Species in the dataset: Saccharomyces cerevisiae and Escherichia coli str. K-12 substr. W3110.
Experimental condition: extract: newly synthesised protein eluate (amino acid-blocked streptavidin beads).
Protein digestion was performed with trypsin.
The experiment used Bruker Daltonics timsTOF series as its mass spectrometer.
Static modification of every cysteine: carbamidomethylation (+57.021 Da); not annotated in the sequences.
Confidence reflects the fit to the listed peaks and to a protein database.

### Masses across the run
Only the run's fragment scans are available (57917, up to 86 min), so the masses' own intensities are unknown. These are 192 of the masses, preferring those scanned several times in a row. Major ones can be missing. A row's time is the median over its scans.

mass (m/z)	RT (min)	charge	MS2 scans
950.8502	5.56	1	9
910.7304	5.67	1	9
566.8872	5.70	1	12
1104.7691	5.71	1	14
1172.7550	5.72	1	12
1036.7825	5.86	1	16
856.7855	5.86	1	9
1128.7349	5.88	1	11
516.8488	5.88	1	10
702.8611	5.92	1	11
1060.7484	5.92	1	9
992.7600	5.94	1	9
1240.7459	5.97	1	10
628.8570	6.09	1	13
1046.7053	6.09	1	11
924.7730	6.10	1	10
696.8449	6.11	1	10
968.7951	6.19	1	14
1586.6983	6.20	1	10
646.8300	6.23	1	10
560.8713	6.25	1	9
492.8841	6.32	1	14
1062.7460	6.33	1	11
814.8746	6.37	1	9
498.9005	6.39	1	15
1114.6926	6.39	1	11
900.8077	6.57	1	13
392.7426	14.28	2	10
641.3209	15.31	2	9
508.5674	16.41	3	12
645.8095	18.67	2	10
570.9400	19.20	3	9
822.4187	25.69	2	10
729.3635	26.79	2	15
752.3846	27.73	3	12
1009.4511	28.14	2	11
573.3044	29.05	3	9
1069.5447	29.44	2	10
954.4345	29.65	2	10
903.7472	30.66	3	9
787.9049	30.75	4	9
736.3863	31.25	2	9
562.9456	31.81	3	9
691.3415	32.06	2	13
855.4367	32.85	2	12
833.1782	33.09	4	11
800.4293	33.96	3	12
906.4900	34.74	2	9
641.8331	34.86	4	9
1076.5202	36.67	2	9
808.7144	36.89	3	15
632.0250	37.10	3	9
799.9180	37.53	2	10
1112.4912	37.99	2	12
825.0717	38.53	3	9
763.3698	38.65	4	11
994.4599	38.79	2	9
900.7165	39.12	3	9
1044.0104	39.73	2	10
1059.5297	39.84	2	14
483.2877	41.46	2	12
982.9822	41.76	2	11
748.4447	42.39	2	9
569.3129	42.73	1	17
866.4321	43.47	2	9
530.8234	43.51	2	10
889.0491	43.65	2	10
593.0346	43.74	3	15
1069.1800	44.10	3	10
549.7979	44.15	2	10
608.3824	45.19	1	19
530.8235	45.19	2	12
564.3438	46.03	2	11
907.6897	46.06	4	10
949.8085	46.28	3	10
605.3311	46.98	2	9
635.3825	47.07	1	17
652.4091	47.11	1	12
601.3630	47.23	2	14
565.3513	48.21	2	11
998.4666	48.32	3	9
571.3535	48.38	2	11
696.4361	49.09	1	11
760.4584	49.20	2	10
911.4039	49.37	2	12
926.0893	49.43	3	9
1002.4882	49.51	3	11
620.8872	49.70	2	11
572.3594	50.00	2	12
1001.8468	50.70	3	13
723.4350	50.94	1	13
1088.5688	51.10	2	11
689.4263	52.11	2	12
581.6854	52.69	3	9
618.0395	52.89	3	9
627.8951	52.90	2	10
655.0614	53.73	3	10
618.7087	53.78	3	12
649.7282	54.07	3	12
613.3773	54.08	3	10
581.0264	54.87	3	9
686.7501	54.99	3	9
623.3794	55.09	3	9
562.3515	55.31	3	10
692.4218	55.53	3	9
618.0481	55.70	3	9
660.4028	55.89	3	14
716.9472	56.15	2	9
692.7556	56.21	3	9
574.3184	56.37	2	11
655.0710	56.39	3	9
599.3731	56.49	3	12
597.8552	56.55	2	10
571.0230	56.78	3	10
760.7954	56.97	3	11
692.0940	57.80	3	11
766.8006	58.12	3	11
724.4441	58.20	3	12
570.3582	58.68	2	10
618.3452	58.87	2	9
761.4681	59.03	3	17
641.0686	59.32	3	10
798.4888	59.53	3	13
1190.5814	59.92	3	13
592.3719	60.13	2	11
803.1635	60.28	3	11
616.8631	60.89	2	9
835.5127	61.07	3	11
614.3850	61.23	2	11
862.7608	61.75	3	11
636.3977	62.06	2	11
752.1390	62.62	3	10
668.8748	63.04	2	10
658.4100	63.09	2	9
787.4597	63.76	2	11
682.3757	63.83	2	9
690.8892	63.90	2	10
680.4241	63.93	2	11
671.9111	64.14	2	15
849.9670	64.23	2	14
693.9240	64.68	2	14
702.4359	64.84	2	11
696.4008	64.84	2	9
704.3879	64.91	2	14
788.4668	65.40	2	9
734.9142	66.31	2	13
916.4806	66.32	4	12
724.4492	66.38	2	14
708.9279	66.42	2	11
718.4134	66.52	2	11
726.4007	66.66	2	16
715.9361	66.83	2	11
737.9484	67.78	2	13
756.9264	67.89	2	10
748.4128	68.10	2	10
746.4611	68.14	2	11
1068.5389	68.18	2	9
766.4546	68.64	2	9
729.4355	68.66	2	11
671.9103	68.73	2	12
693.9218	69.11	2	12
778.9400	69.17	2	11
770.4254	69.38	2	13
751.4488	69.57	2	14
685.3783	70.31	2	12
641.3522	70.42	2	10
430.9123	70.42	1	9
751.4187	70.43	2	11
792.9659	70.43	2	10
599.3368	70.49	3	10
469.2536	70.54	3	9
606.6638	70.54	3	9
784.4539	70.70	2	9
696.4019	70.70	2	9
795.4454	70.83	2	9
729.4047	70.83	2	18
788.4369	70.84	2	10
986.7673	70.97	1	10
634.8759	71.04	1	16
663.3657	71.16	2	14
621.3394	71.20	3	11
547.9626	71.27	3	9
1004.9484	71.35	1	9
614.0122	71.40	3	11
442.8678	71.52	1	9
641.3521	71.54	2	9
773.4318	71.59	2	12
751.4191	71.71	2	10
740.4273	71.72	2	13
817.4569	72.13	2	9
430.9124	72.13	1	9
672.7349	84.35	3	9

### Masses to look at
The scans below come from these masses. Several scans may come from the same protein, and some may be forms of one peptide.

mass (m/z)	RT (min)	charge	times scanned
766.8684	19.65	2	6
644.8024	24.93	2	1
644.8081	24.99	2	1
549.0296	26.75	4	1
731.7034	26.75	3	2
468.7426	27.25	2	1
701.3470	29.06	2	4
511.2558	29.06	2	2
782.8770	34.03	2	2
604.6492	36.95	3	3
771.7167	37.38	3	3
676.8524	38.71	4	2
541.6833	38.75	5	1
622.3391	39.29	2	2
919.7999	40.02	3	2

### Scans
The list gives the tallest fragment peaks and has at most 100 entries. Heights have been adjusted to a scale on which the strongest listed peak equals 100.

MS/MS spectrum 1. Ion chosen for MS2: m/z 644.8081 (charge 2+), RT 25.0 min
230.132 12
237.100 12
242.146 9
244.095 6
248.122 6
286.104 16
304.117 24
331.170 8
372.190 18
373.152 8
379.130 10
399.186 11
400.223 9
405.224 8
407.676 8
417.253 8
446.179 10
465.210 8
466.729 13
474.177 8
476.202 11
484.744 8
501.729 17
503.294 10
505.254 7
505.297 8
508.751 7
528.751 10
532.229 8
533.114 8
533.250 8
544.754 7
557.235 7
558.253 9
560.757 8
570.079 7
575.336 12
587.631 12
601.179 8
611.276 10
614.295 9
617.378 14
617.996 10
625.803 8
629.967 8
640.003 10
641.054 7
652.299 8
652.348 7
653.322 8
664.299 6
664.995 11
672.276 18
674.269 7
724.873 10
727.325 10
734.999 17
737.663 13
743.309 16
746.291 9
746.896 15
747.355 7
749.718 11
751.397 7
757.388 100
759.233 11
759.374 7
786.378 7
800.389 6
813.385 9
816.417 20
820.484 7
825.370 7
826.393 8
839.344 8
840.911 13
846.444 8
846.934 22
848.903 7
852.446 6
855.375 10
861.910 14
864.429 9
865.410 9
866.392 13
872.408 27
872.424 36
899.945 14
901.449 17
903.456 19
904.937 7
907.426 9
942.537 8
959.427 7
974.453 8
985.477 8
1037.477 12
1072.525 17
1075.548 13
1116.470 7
Peak annotations:
ion	m/z
y3	417.253
y6	757.388
y7	872.408
y8	985.477
y9	1072.525
b3	304.117
b5	532.229
b7	743.309
y3-NH3	400.223
y7-NH3	855.375
y8-NH3 2+	484.744
b3-H2O	286.104
b4-H2O	399.186
b6-H2O	611.276
Candidate: TDSLDPNELER
Confidence: 90%

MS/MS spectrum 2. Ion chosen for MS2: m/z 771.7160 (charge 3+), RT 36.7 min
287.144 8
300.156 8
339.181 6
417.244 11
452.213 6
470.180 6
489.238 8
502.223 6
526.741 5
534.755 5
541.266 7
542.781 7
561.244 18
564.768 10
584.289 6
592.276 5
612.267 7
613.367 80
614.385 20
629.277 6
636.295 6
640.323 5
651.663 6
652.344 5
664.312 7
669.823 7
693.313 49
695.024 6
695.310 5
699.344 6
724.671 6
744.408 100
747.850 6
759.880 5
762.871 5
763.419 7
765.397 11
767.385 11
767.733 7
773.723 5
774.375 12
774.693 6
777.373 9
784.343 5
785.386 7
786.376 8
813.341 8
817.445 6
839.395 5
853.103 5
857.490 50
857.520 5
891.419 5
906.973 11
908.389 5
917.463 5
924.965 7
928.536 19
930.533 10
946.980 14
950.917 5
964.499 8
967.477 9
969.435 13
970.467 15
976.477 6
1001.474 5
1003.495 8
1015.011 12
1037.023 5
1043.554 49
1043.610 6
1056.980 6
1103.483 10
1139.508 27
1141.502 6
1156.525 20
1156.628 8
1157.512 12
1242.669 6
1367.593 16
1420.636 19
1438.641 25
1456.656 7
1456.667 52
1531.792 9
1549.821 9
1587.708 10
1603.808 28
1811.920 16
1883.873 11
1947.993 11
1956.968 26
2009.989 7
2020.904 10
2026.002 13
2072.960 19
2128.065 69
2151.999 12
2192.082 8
Peak annotations:
ion	m/z
y3	417.244
y5	613.367
y6	744.408
y7	857.490
y8	928.536
y9	1043.554
y10	1156.628
y17	1811.920
y20	2128.065
b5	502.223
b8	813.341
b10	969.435
b12	1157.512
b14 2+	693.313
b15	1456.667
b16 2+	785.386
b20	2009.989
b11-H2O 2+	526.741
b12-H2O	1139.508
b14-H2O	1367.593
b15-H2O	1438.641
int(IDA)	300.156
Candidate: NATTNSSHGVTSIDAIMPVLER
Confidence: 99%

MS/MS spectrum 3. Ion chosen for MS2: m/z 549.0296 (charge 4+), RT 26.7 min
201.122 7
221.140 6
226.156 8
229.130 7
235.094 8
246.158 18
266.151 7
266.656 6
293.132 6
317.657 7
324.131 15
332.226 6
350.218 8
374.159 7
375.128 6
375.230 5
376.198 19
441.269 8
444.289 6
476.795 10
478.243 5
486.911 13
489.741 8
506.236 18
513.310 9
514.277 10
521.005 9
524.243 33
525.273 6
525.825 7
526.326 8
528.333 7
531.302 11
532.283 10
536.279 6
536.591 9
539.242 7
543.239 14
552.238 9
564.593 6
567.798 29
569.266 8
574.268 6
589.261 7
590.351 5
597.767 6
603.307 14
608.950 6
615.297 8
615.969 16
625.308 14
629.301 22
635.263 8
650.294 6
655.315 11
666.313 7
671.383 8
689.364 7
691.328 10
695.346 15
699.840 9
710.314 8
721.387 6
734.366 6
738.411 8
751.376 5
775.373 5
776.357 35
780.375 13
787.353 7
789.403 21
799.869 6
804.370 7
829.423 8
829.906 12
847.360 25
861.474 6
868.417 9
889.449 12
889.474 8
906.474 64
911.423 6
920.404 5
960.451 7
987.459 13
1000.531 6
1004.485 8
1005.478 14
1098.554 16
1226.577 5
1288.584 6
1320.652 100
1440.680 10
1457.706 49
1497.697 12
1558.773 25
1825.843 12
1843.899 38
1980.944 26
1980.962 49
Peak annotations:
ion	m/z
y2	246.158
y4	531.302
y4 2+	266.151
y7	906.474
y9 2+	567.798
y10 2+	625.308
y11	1320.652
y12	1457.706
y13	1558.773
y14 2+	829.423
y16	1843.899
y16 3+	615.297
y17	1980.944
b3	350.218
b5	536.279
y2-NH3	229.130
y4-NH3	514.277
y5-NH3	629.301
y6-H2O	775.373
y6-NH3	776.357
y7-NH3	889.449
y8-NH3	1004.485
y12-NH3	1440.680
int(VT)	201.122
int(HGE)	324.131
int(IFDR)	532.283
Candidate: LVHGEVTHADIDIFDREAR
Confidence: 99%

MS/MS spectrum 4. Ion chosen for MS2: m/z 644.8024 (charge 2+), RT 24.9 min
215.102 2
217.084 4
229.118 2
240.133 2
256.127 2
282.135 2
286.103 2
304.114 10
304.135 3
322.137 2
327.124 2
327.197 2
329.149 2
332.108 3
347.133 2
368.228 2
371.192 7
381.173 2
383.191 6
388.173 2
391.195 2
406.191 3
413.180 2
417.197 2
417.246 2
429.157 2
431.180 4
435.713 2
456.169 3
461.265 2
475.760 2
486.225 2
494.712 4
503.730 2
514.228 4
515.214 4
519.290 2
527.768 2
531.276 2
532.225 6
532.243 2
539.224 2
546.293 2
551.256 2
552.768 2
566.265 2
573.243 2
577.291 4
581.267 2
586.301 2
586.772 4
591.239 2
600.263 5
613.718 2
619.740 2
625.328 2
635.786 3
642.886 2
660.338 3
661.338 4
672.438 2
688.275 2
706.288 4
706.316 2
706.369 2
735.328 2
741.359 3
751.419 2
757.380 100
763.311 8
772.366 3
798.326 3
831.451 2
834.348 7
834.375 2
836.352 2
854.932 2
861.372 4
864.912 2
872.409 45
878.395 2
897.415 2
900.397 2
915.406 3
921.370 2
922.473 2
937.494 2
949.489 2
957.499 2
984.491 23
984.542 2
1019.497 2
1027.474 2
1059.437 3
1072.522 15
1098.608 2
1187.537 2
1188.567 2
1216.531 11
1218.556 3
Same precursor as scan 1 and at about the same time. The peaks in common include scan 1's b3, b5, y3, y6, y7 and y9.
Peak annotations:
ion	m/z
y3	417.246
y4	546.293
y5	660.338
y6	757.380
y7	872.409
y9	1072.522
y10	1187.537
b2	217.084
b3	304.114
b4	417.197
b5	532.225
y9-H2O 2+	527.768
b3-H2O	286.103
int(LD)	229.118
int(DSLD)	431.180
int(DPNE)	456.169
Candidate: TDSLDPNELER
Confidence: 99%

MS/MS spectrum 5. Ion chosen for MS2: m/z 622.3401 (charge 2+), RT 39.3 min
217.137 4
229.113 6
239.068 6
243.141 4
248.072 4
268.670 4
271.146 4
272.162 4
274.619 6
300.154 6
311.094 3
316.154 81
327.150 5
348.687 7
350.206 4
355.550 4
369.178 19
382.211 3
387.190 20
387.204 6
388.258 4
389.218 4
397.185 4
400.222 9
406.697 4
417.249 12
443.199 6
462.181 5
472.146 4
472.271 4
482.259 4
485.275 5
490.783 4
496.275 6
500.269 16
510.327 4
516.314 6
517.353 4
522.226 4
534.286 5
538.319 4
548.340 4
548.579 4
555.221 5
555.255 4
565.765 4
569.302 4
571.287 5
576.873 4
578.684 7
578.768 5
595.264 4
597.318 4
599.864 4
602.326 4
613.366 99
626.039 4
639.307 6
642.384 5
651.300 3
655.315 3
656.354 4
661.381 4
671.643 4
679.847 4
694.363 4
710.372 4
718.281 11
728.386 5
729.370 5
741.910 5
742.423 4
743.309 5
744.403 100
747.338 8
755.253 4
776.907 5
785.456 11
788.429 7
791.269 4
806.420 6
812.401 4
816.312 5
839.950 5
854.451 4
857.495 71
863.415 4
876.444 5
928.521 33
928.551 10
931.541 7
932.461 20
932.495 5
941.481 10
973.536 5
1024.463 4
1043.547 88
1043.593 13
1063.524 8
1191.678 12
Against scan 2, this peptide measures about 1069.46 Da lighter. The peaks in common include that scan's y3, y5, y6, y7, y8 and y9.
Peak annotations:
ion	m/z
y3	417.249
y4	516.314
y5	613.366
y6	744.403
y7	857.495
y8	928.521
y9	1043.547
b3	316.154
b4	387.190
b5	500.269
y3-NH3	400.222
b4-H2O	369.178
b5-H2O	482.259
int(IDA)	300.154
Candidate: SIDAIMPVLER
Confidence: 99%

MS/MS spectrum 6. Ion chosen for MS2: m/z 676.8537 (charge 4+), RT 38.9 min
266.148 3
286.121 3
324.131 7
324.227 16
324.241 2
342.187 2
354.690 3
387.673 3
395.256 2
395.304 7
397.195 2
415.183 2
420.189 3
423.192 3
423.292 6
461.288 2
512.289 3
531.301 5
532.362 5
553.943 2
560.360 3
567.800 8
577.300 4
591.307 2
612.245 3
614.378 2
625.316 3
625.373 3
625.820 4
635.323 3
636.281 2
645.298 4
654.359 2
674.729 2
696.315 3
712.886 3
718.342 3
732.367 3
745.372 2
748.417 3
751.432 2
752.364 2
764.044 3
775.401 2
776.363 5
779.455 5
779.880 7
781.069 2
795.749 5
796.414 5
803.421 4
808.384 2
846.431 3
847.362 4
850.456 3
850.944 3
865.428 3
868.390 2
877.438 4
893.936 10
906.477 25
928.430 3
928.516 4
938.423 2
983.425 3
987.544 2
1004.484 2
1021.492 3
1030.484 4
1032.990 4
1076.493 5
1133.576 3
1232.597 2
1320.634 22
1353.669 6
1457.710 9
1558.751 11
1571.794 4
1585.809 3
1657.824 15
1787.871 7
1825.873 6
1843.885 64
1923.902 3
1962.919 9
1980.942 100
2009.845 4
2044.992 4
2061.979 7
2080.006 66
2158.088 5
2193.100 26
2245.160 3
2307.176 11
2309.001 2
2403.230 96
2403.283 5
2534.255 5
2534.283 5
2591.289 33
Relative to scan 3, this peptide measures about 511.30 Da heavier. The peaks in common include that scan's y7, y9 2+, y10 2+, y11, y12, y13, y16 and y17.
Peak annotations:
ion	m/z
y4	531.301
y4 2+	266.148
y6 2+	397.195
y7	906.477
y8	1021.492
y9 2+	567.800
y10 2+	625.316
y11	1320.634
y12	1457.710
y13	1558.751
y13 2+	779.880
y14	1657.824
y15 2+	893.936
y16	1843.885
y17	1980.942
y18	2080.006
y19	2193.100
y21	2403.230
y22	2534.283
y23	2591.289
b5	512.289
b6	625.373
y6-NH3	776.363
y8-NH3	1004.484
y10-NH3	1232.597
y16-H2O	1825.873
y17-H2O	1962.919
y18-H2O	2061.979
int(GMP)	286.121
int(HGE)	324.131
int(PLL)	324.227
int(ADID)	415.183
int(PLLV)	423.292
Candidate: IGMPLLVHGEVTHADIDIFDREAR
Confidence: 99%

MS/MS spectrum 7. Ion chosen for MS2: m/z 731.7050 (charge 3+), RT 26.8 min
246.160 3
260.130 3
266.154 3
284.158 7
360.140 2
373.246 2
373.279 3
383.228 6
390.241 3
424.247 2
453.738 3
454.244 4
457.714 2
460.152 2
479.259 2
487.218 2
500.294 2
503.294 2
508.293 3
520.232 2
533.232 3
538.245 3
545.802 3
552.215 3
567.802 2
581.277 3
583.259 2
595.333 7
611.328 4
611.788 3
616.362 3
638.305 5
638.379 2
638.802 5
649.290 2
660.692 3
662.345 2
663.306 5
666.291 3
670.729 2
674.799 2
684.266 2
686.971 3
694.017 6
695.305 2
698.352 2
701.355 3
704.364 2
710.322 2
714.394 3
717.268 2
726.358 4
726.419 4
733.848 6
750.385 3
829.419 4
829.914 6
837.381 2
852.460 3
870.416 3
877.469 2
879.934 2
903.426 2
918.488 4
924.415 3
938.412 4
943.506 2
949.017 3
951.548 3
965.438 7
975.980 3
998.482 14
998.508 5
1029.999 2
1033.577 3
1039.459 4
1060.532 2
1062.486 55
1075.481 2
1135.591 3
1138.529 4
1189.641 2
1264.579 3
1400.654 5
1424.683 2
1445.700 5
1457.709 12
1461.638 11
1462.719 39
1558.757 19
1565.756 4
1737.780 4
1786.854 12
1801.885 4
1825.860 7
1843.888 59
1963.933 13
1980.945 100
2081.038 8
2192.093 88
The same neutral mass as scan 3, at another charge and at about the same time. The peaks in common include that scan's y2, y4 2+, y9 2+, y12, y13, y14 2+, y16 and y17.
Peak annotations:
ion	m/z
y2	246.160
y4 2+	266.154
y7 2+	453.738
y9 2+	567.802
y12	1457.709
y13	1558.757
y14 2+	829.419
y15	1786.854
y16	1843.888
y17	1980.945
y16-H2O	1825.860
y17-NH3	1963.933
b16-NH3	1801.885
y14 2+ iso1	829.914
Candidate: LVHGEVTHADIDIFDREAR
Confidence: 99%

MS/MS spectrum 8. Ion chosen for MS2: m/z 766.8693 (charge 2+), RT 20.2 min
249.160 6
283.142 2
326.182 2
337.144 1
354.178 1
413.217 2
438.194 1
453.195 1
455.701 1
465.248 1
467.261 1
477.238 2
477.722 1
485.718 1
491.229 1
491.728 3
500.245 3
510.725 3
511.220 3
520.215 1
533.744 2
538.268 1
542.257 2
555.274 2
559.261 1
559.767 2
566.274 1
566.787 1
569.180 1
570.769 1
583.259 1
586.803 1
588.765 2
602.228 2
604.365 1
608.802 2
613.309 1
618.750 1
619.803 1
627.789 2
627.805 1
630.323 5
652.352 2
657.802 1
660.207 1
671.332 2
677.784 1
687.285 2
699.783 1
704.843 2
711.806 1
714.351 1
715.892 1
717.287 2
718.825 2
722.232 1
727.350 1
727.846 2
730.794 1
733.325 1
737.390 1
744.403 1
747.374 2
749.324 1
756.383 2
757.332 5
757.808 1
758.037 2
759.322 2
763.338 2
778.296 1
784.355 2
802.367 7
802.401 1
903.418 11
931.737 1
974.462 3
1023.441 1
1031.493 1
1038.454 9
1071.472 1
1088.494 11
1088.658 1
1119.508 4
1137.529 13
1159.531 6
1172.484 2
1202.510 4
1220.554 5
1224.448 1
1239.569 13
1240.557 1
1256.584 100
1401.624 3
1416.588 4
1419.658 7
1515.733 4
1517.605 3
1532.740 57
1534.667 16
Peak annotations:
ion	m/z
y4	413.217
y5	500.245
y8	802.367
y9	903.418
y11	1088.494
y12	1159.531
y13	1256.584
y14	1419.658
b6	630.323
b13 2+	657.802
y8-H2O	784.355
y11-NH3	1071.472
y14-H2O	1401.624
b5-NH3	542.257
b7-NH3	714.351
b12-H2O	1239.569
b12-NH3	1240.557
a2	249.160
precursor	1532.740
int(PANA)	354.178
Candidate: LYPANATTNSSHGVT
Confidence: 99%

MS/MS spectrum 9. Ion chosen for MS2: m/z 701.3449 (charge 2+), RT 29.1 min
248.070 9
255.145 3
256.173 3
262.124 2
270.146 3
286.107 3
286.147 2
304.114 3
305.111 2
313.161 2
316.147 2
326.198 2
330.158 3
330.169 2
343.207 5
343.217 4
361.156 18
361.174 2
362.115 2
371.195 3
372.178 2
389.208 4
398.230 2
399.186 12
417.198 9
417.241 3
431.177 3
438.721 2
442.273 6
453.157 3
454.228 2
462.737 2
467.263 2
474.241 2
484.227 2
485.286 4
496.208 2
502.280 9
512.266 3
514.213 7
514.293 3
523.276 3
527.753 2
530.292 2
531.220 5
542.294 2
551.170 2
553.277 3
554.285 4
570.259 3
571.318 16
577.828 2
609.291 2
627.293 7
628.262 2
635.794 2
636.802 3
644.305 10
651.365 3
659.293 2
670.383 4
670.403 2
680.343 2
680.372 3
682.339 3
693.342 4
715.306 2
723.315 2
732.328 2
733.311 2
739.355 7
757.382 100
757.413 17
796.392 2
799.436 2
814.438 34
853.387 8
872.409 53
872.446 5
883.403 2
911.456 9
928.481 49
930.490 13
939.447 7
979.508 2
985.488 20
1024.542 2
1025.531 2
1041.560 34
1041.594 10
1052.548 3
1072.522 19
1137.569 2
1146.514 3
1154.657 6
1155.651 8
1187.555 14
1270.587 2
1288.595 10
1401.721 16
Against scan 1, this peptide measures about 113.07 Da heavier. The peaks in common include scan 1's y6, y7, y8 and y9. Moved by the same mass: that scan's b3 to 417.198 (b4 here).
Peak annotations:
ion	m/z
y3	417.241
y6	757.382
y7	872.409
y8	985.488
y9	1072.522
y10	1187.555
y11	1288.595
b3	330.169
b4	417.198
b5	530.292
y2-H2O	286.147
y9-H2O 2+	527.753
y11-H2O	1270.587
y11-H2O 2+	635.794
b4-H2O	399.186
b5-H2O	512.266
b6-H2O	627.293
int(TDS)	304.114
int(DSL)	316.147
int(ELE)	372.178
int(DSLD)	431.177
int(PNEL)	454.228
Candidate: LTDSLDPNELER
Confidence: 99%

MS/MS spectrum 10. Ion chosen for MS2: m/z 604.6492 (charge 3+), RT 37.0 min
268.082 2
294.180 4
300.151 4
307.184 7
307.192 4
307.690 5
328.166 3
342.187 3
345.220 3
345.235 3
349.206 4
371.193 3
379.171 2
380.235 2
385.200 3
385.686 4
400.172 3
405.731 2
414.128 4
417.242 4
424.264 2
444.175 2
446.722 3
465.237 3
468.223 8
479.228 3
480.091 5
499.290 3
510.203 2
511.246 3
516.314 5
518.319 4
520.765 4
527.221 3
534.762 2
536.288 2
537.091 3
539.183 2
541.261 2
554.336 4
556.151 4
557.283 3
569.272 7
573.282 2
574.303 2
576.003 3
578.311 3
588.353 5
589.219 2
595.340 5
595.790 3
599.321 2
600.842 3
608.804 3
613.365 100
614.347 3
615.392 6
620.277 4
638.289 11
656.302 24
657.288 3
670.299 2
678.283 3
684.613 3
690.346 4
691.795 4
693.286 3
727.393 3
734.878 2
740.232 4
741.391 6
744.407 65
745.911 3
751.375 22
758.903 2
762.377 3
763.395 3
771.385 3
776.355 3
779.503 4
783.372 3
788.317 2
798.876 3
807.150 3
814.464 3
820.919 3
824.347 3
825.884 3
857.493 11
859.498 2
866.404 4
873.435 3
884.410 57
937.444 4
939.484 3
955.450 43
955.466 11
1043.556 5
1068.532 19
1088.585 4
Compared with scan 2, this peptide measures about 501.20 Da lighter. Recurring here: scan 2's y3, y5, y6, y7 and y9. Moved by the same mass: scan 2's b10 to 468.223 (b5 here), b12 to 656.302 (b7 here), b15 to 955.450 (b10 here).
Peak annotations:
ion	m/z
y3	417.242
y4	516.314
y5	613.365
y5 2+	307.184
y6	744.407
y7	857.493
y9	1043.556
b5	468.223
b6	569.272
b7	656.302
b8 2+	385.200
b9	884.410
b10	955.450
b11	1068.532
b11 2+	534.762
y4-NH3	499.290
y6-NH3	727.393
b7-H2O	638.289
b8-H2O	751.375
b9-H2O	866.404
b10-H2O	937.444
int(MPV)	328.166
int(IMP)	342.187
Candidate: SSHGVTSIDAIMPVLER
Confidence: 99%

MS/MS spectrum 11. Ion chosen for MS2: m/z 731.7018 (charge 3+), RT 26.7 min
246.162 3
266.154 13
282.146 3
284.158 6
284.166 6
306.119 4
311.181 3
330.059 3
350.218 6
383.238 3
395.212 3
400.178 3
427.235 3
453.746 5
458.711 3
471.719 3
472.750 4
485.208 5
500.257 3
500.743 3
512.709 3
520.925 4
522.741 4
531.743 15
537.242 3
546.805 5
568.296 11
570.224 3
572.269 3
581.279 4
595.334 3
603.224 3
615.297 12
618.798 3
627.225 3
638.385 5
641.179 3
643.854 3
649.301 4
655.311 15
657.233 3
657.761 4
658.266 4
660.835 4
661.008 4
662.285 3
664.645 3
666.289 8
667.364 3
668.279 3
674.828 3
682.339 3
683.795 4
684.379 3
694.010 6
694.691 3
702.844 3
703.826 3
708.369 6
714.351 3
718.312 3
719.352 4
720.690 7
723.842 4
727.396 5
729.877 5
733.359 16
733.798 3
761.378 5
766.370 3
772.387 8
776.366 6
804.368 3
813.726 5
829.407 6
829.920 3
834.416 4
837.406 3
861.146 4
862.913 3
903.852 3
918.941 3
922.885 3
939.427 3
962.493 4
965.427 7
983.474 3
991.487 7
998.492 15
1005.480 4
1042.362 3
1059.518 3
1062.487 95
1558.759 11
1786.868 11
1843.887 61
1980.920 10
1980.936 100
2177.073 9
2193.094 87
The same neutral mass as scan 3, at another charge and at about the same time. Shared peaks include scan 3's b3, y4 2+, y13, y14 2+, y16, y16 3+ and y17.
Peak annotations:
ion	m/z
y4 2+	266.154
y7 2+	453.746
y11 2+	660.835
y13	1558.759
y14 2+	829.407
y15	1786.868
y16	1843.887
y16 3+	615.297
y17	1980.936
y18 3+	694.010
b3	350.218
b9 2+	472.750
b10	1059.518
y6-NH3	776.366
precursor	2193.094
Candidate: LVHGEVTHADIDIFDREAR
Confidence: 99%

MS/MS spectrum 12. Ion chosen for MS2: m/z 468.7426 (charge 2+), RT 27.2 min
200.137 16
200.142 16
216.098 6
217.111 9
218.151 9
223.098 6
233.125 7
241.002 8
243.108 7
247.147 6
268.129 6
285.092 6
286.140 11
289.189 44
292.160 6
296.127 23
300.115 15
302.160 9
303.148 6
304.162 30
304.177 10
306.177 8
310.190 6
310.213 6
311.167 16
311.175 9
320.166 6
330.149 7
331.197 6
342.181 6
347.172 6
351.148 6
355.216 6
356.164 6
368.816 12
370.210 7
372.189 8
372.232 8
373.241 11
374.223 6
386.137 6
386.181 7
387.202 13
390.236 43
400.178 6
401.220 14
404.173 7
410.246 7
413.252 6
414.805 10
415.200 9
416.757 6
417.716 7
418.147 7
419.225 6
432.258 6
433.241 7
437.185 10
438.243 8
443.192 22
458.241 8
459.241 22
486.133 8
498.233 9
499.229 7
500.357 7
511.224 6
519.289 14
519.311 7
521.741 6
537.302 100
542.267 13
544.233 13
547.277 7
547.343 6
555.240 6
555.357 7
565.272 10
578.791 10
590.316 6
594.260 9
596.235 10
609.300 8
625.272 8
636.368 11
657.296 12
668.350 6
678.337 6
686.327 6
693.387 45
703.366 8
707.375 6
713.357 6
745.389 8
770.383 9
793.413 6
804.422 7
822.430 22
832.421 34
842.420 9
Peak annotations:
ion	m/z
y2	218.151
y3	289.189
y4	390.236
y5	537.302
y6	636.368
y7	693.387
y8	822.430
b4	400.178
y2-H2O	200.137
y5-H2O	519.289
y8-H2O	804.422
a2	216.098
a4	372.189
int(EGV-H2O)	268.129
int(EGV)	286.140
int(GVF)	304.162
int(VFTA)	419.225
Candidate: NEGVFTAAK
Confidence: 99%

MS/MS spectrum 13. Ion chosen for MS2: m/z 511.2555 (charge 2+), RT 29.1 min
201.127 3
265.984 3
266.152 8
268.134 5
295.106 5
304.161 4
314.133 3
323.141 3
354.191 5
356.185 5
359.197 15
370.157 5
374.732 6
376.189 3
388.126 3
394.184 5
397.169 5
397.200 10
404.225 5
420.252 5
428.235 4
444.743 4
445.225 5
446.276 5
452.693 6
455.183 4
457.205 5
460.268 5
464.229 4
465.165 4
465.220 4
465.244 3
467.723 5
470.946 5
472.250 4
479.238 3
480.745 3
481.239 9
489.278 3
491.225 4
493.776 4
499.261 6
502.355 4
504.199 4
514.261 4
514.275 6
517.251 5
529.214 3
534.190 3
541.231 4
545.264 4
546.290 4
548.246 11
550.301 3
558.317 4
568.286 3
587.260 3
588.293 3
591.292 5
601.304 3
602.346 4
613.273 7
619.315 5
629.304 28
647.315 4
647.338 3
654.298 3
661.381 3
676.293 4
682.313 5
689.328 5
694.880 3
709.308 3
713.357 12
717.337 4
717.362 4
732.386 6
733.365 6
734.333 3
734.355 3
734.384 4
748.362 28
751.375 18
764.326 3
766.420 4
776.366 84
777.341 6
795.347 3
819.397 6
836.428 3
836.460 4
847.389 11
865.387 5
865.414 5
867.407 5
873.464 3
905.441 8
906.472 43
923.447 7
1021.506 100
Relative to scan 6, the neutral mass is about 1682.89 Da lighter. The peaks in common include that scan's y4 2+, y6 2+ and y7.
Peak annotations:
ion	m/z
y4 2+	266.152
y6 2+	397.200
y7	906.472
b3	376.189
b5	647.315
b6	776.366
b7	847.389
y4-NH3	514.275
y7-H2O 2+	444.743
y7-NH3 2+	445.225
b5-H2O	629.304
a2	201.127
a5	619.315
a6	748.362
a7	819.397
precursor	1021.506
int(FDRE)	548.246
Candidate: DIFDREAR
Confidence: 98%

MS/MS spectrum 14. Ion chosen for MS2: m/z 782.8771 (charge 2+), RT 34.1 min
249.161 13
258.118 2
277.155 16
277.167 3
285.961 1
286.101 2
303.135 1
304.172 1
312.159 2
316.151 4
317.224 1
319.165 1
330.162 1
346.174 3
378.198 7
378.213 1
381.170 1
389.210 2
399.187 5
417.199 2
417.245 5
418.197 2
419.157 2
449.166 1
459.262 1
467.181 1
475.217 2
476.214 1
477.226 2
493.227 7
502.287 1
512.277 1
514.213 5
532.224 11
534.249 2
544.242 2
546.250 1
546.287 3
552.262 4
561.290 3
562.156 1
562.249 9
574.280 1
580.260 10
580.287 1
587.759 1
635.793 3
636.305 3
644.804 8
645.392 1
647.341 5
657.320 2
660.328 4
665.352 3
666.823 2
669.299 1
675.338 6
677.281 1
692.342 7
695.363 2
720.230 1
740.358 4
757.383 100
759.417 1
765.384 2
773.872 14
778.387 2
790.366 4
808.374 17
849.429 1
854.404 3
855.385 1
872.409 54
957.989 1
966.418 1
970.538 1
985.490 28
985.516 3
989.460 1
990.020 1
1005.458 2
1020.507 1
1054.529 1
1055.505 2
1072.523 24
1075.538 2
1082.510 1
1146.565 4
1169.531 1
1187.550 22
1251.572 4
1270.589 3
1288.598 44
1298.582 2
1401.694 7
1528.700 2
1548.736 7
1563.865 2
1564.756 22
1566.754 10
Relative to scan 9, this peptide measures about 163.06 Da heavier. Recurring here: that scan's y3, y6, y7, y8, y9, y10 and y11. Shifted by that mass: that scan's b3 to 493.227 (b4 here), b4 to 580.260 (b5 here).
Peak annotations:
ion	m/z
y3	417.245
y4	546.287
y5	660.328
y6	757.383
y7	872.409
y8	985.490
y9	1072.523
y10	1187.550
y11	1288.598
y11 2+	644.804
y12	1401.694
b2	277.155
b3	378.198
b4	493.227
b5	580.260
b7	808.374
y6-NH3	740.358
y7-H2O	854.404
y7-NH3	855.385
y9-NH3	1055.505
y10-H2O	1169.531
y11-H2O	1270.589
y11-H2O 2+	635.793
y12-H2O 2+	692.342
b4-H2O	475.217
b5-H2O	562.249
b6-H2O	675.338
b7-H2O	790.366
a2	249.161
a5	552.262
precursor-H2O 2+	773.872
int(DSL)	316.151
int(LTDS)	417.199
Candidate: YLTDSLDPNELER
Confidence: 99%

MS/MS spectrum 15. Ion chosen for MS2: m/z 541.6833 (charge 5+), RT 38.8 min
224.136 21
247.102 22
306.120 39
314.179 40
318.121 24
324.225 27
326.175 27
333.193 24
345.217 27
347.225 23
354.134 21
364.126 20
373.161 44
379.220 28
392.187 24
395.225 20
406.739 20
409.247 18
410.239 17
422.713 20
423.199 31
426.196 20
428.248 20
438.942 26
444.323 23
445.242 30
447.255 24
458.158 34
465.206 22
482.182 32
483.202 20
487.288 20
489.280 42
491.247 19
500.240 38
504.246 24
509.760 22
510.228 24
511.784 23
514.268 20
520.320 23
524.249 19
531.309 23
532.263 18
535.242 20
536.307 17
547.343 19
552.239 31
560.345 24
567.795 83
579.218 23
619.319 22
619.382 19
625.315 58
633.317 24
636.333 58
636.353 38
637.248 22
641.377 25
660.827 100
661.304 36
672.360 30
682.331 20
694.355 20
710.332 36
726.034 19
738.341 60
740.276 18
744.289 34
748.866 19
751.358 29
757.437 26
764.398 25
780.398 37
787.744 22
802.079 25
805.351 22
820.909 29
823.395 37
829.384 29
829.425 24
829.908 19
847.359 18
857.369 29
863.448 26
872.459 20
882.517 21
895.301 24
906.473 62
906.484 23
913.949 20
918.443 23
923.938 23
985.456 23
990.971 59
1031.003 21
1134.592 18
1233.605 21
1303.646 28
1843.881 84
Same neutral mass as scan 6, in a different charge state and at about the same time. The peaks in common include scan 6's y4, y7, y9 2+, y10 2+ and y16.
Peak annotations:
ion	m/z
y4	531.309
y7	906.484
y9	1134.592
y9 2+	567.795
y10 2+	625.315
y11 2+	660.827
y14 2+	829.425
y16	1843.881
y17 2+	990.971
y4-NH3	514.268
y11-NH3	1303.646
y14-NH3 2+	820.909
y16-NH3 2+	913.949
int(VHGE)	423.199
Candidate: IGMPLLVHGEVTHADIDIFDREAR
Confidence: 90%

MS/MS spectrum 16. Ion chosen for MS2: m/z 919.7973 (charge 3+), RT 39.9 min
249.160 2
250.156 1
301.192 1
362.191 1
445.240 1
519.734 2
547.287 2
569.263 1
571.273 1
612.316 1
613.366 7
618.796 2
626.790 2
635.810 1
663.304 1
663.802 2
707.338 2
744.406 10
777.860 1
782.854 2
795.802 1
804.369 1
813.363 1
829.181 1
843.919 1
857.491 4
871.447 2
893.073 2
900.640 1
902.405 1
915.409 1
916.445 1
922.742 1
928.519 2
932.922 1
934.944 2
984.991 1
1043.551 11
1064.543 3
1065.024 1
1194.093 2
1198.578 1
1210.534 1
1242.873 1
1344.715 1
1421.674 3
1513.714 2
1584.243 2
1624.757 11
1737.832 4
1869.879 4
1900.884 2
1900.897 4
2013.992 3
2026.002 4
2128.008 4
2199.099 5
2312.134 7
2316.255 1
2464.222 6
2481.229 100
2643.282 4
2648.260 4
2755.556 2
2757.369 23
Compared with scan 2, the neutral mass is about 444.24 Da heavier. Shared peaks include that scan's y5, y6, y7, y8 and y9. Moved by the same mass: scan 2's b15 to 1900.897 (b19 here).
Peak annotations:
ion	m/z
y5	613.366
y6	744.406
y7	857.491
y8	928.519
y9	1043.551
y12	1344.715
y20 2+	1064.543
y21	2199.099
y24	2481.229
b4	445.240
b14 2+	707.338
b19	1900.897
b20	2013.992
y24-NH3	2464.222
b6-H2O	612.316
b21-NH3	2128.008
a2	249.160
precursor	2757.369
Candidate: LYPANATTNSSHGVTSIDAIMPVLER
Confidence: 90%

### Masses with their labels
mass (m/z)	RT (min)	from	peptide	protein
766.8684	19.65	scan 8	LYPANATTNSSHGVT	pyrC
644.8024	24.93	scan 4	TDSLDPNELER	pyrC
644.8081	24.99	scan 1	TDSLDPNELER	pyrC
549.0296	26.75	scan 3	LVHGEVTHADIDIFDREAR	pyrC
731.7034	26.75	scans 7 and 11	LVHGEVTHADIDIFDREAR	pyrC
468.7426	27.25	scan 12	NEGVFTAAK	pyrC
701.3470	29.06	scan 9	LTDSLDPNELER	pyrC
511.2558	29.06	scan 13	DIFDREAR	pyrC
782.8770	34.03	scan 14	YLTDSLDPNELER	pyrC
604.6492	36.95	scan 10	SSHGVTSIDAIMPVLER	pyrC
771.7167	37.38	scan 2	NATTNSSHGVTSIDAIMPVLER	pyrC
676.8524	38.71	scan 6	IGMPLLVHGEVTHADIDIFDREAR	pyrC
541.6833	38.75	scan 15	IGMPLLVHGEVTHADIDIFDREAR	pyrC
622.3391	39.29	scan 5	SIDAIMPVLER	pyrC
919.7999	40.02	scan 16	LYPANATTNSSHGVTSIDAIMPVLER	pyrC

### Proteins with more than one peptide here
- Scans 1, 2, 3, 4, 5, 6, 7, 8, 9, 10, 11, 12, 13, 14, 15 and 16: 12 peptides of Dihydroorotase (pyrC, P05020). These scans cover residues 80-92, 95-129 and 133-156 of its 348 residues.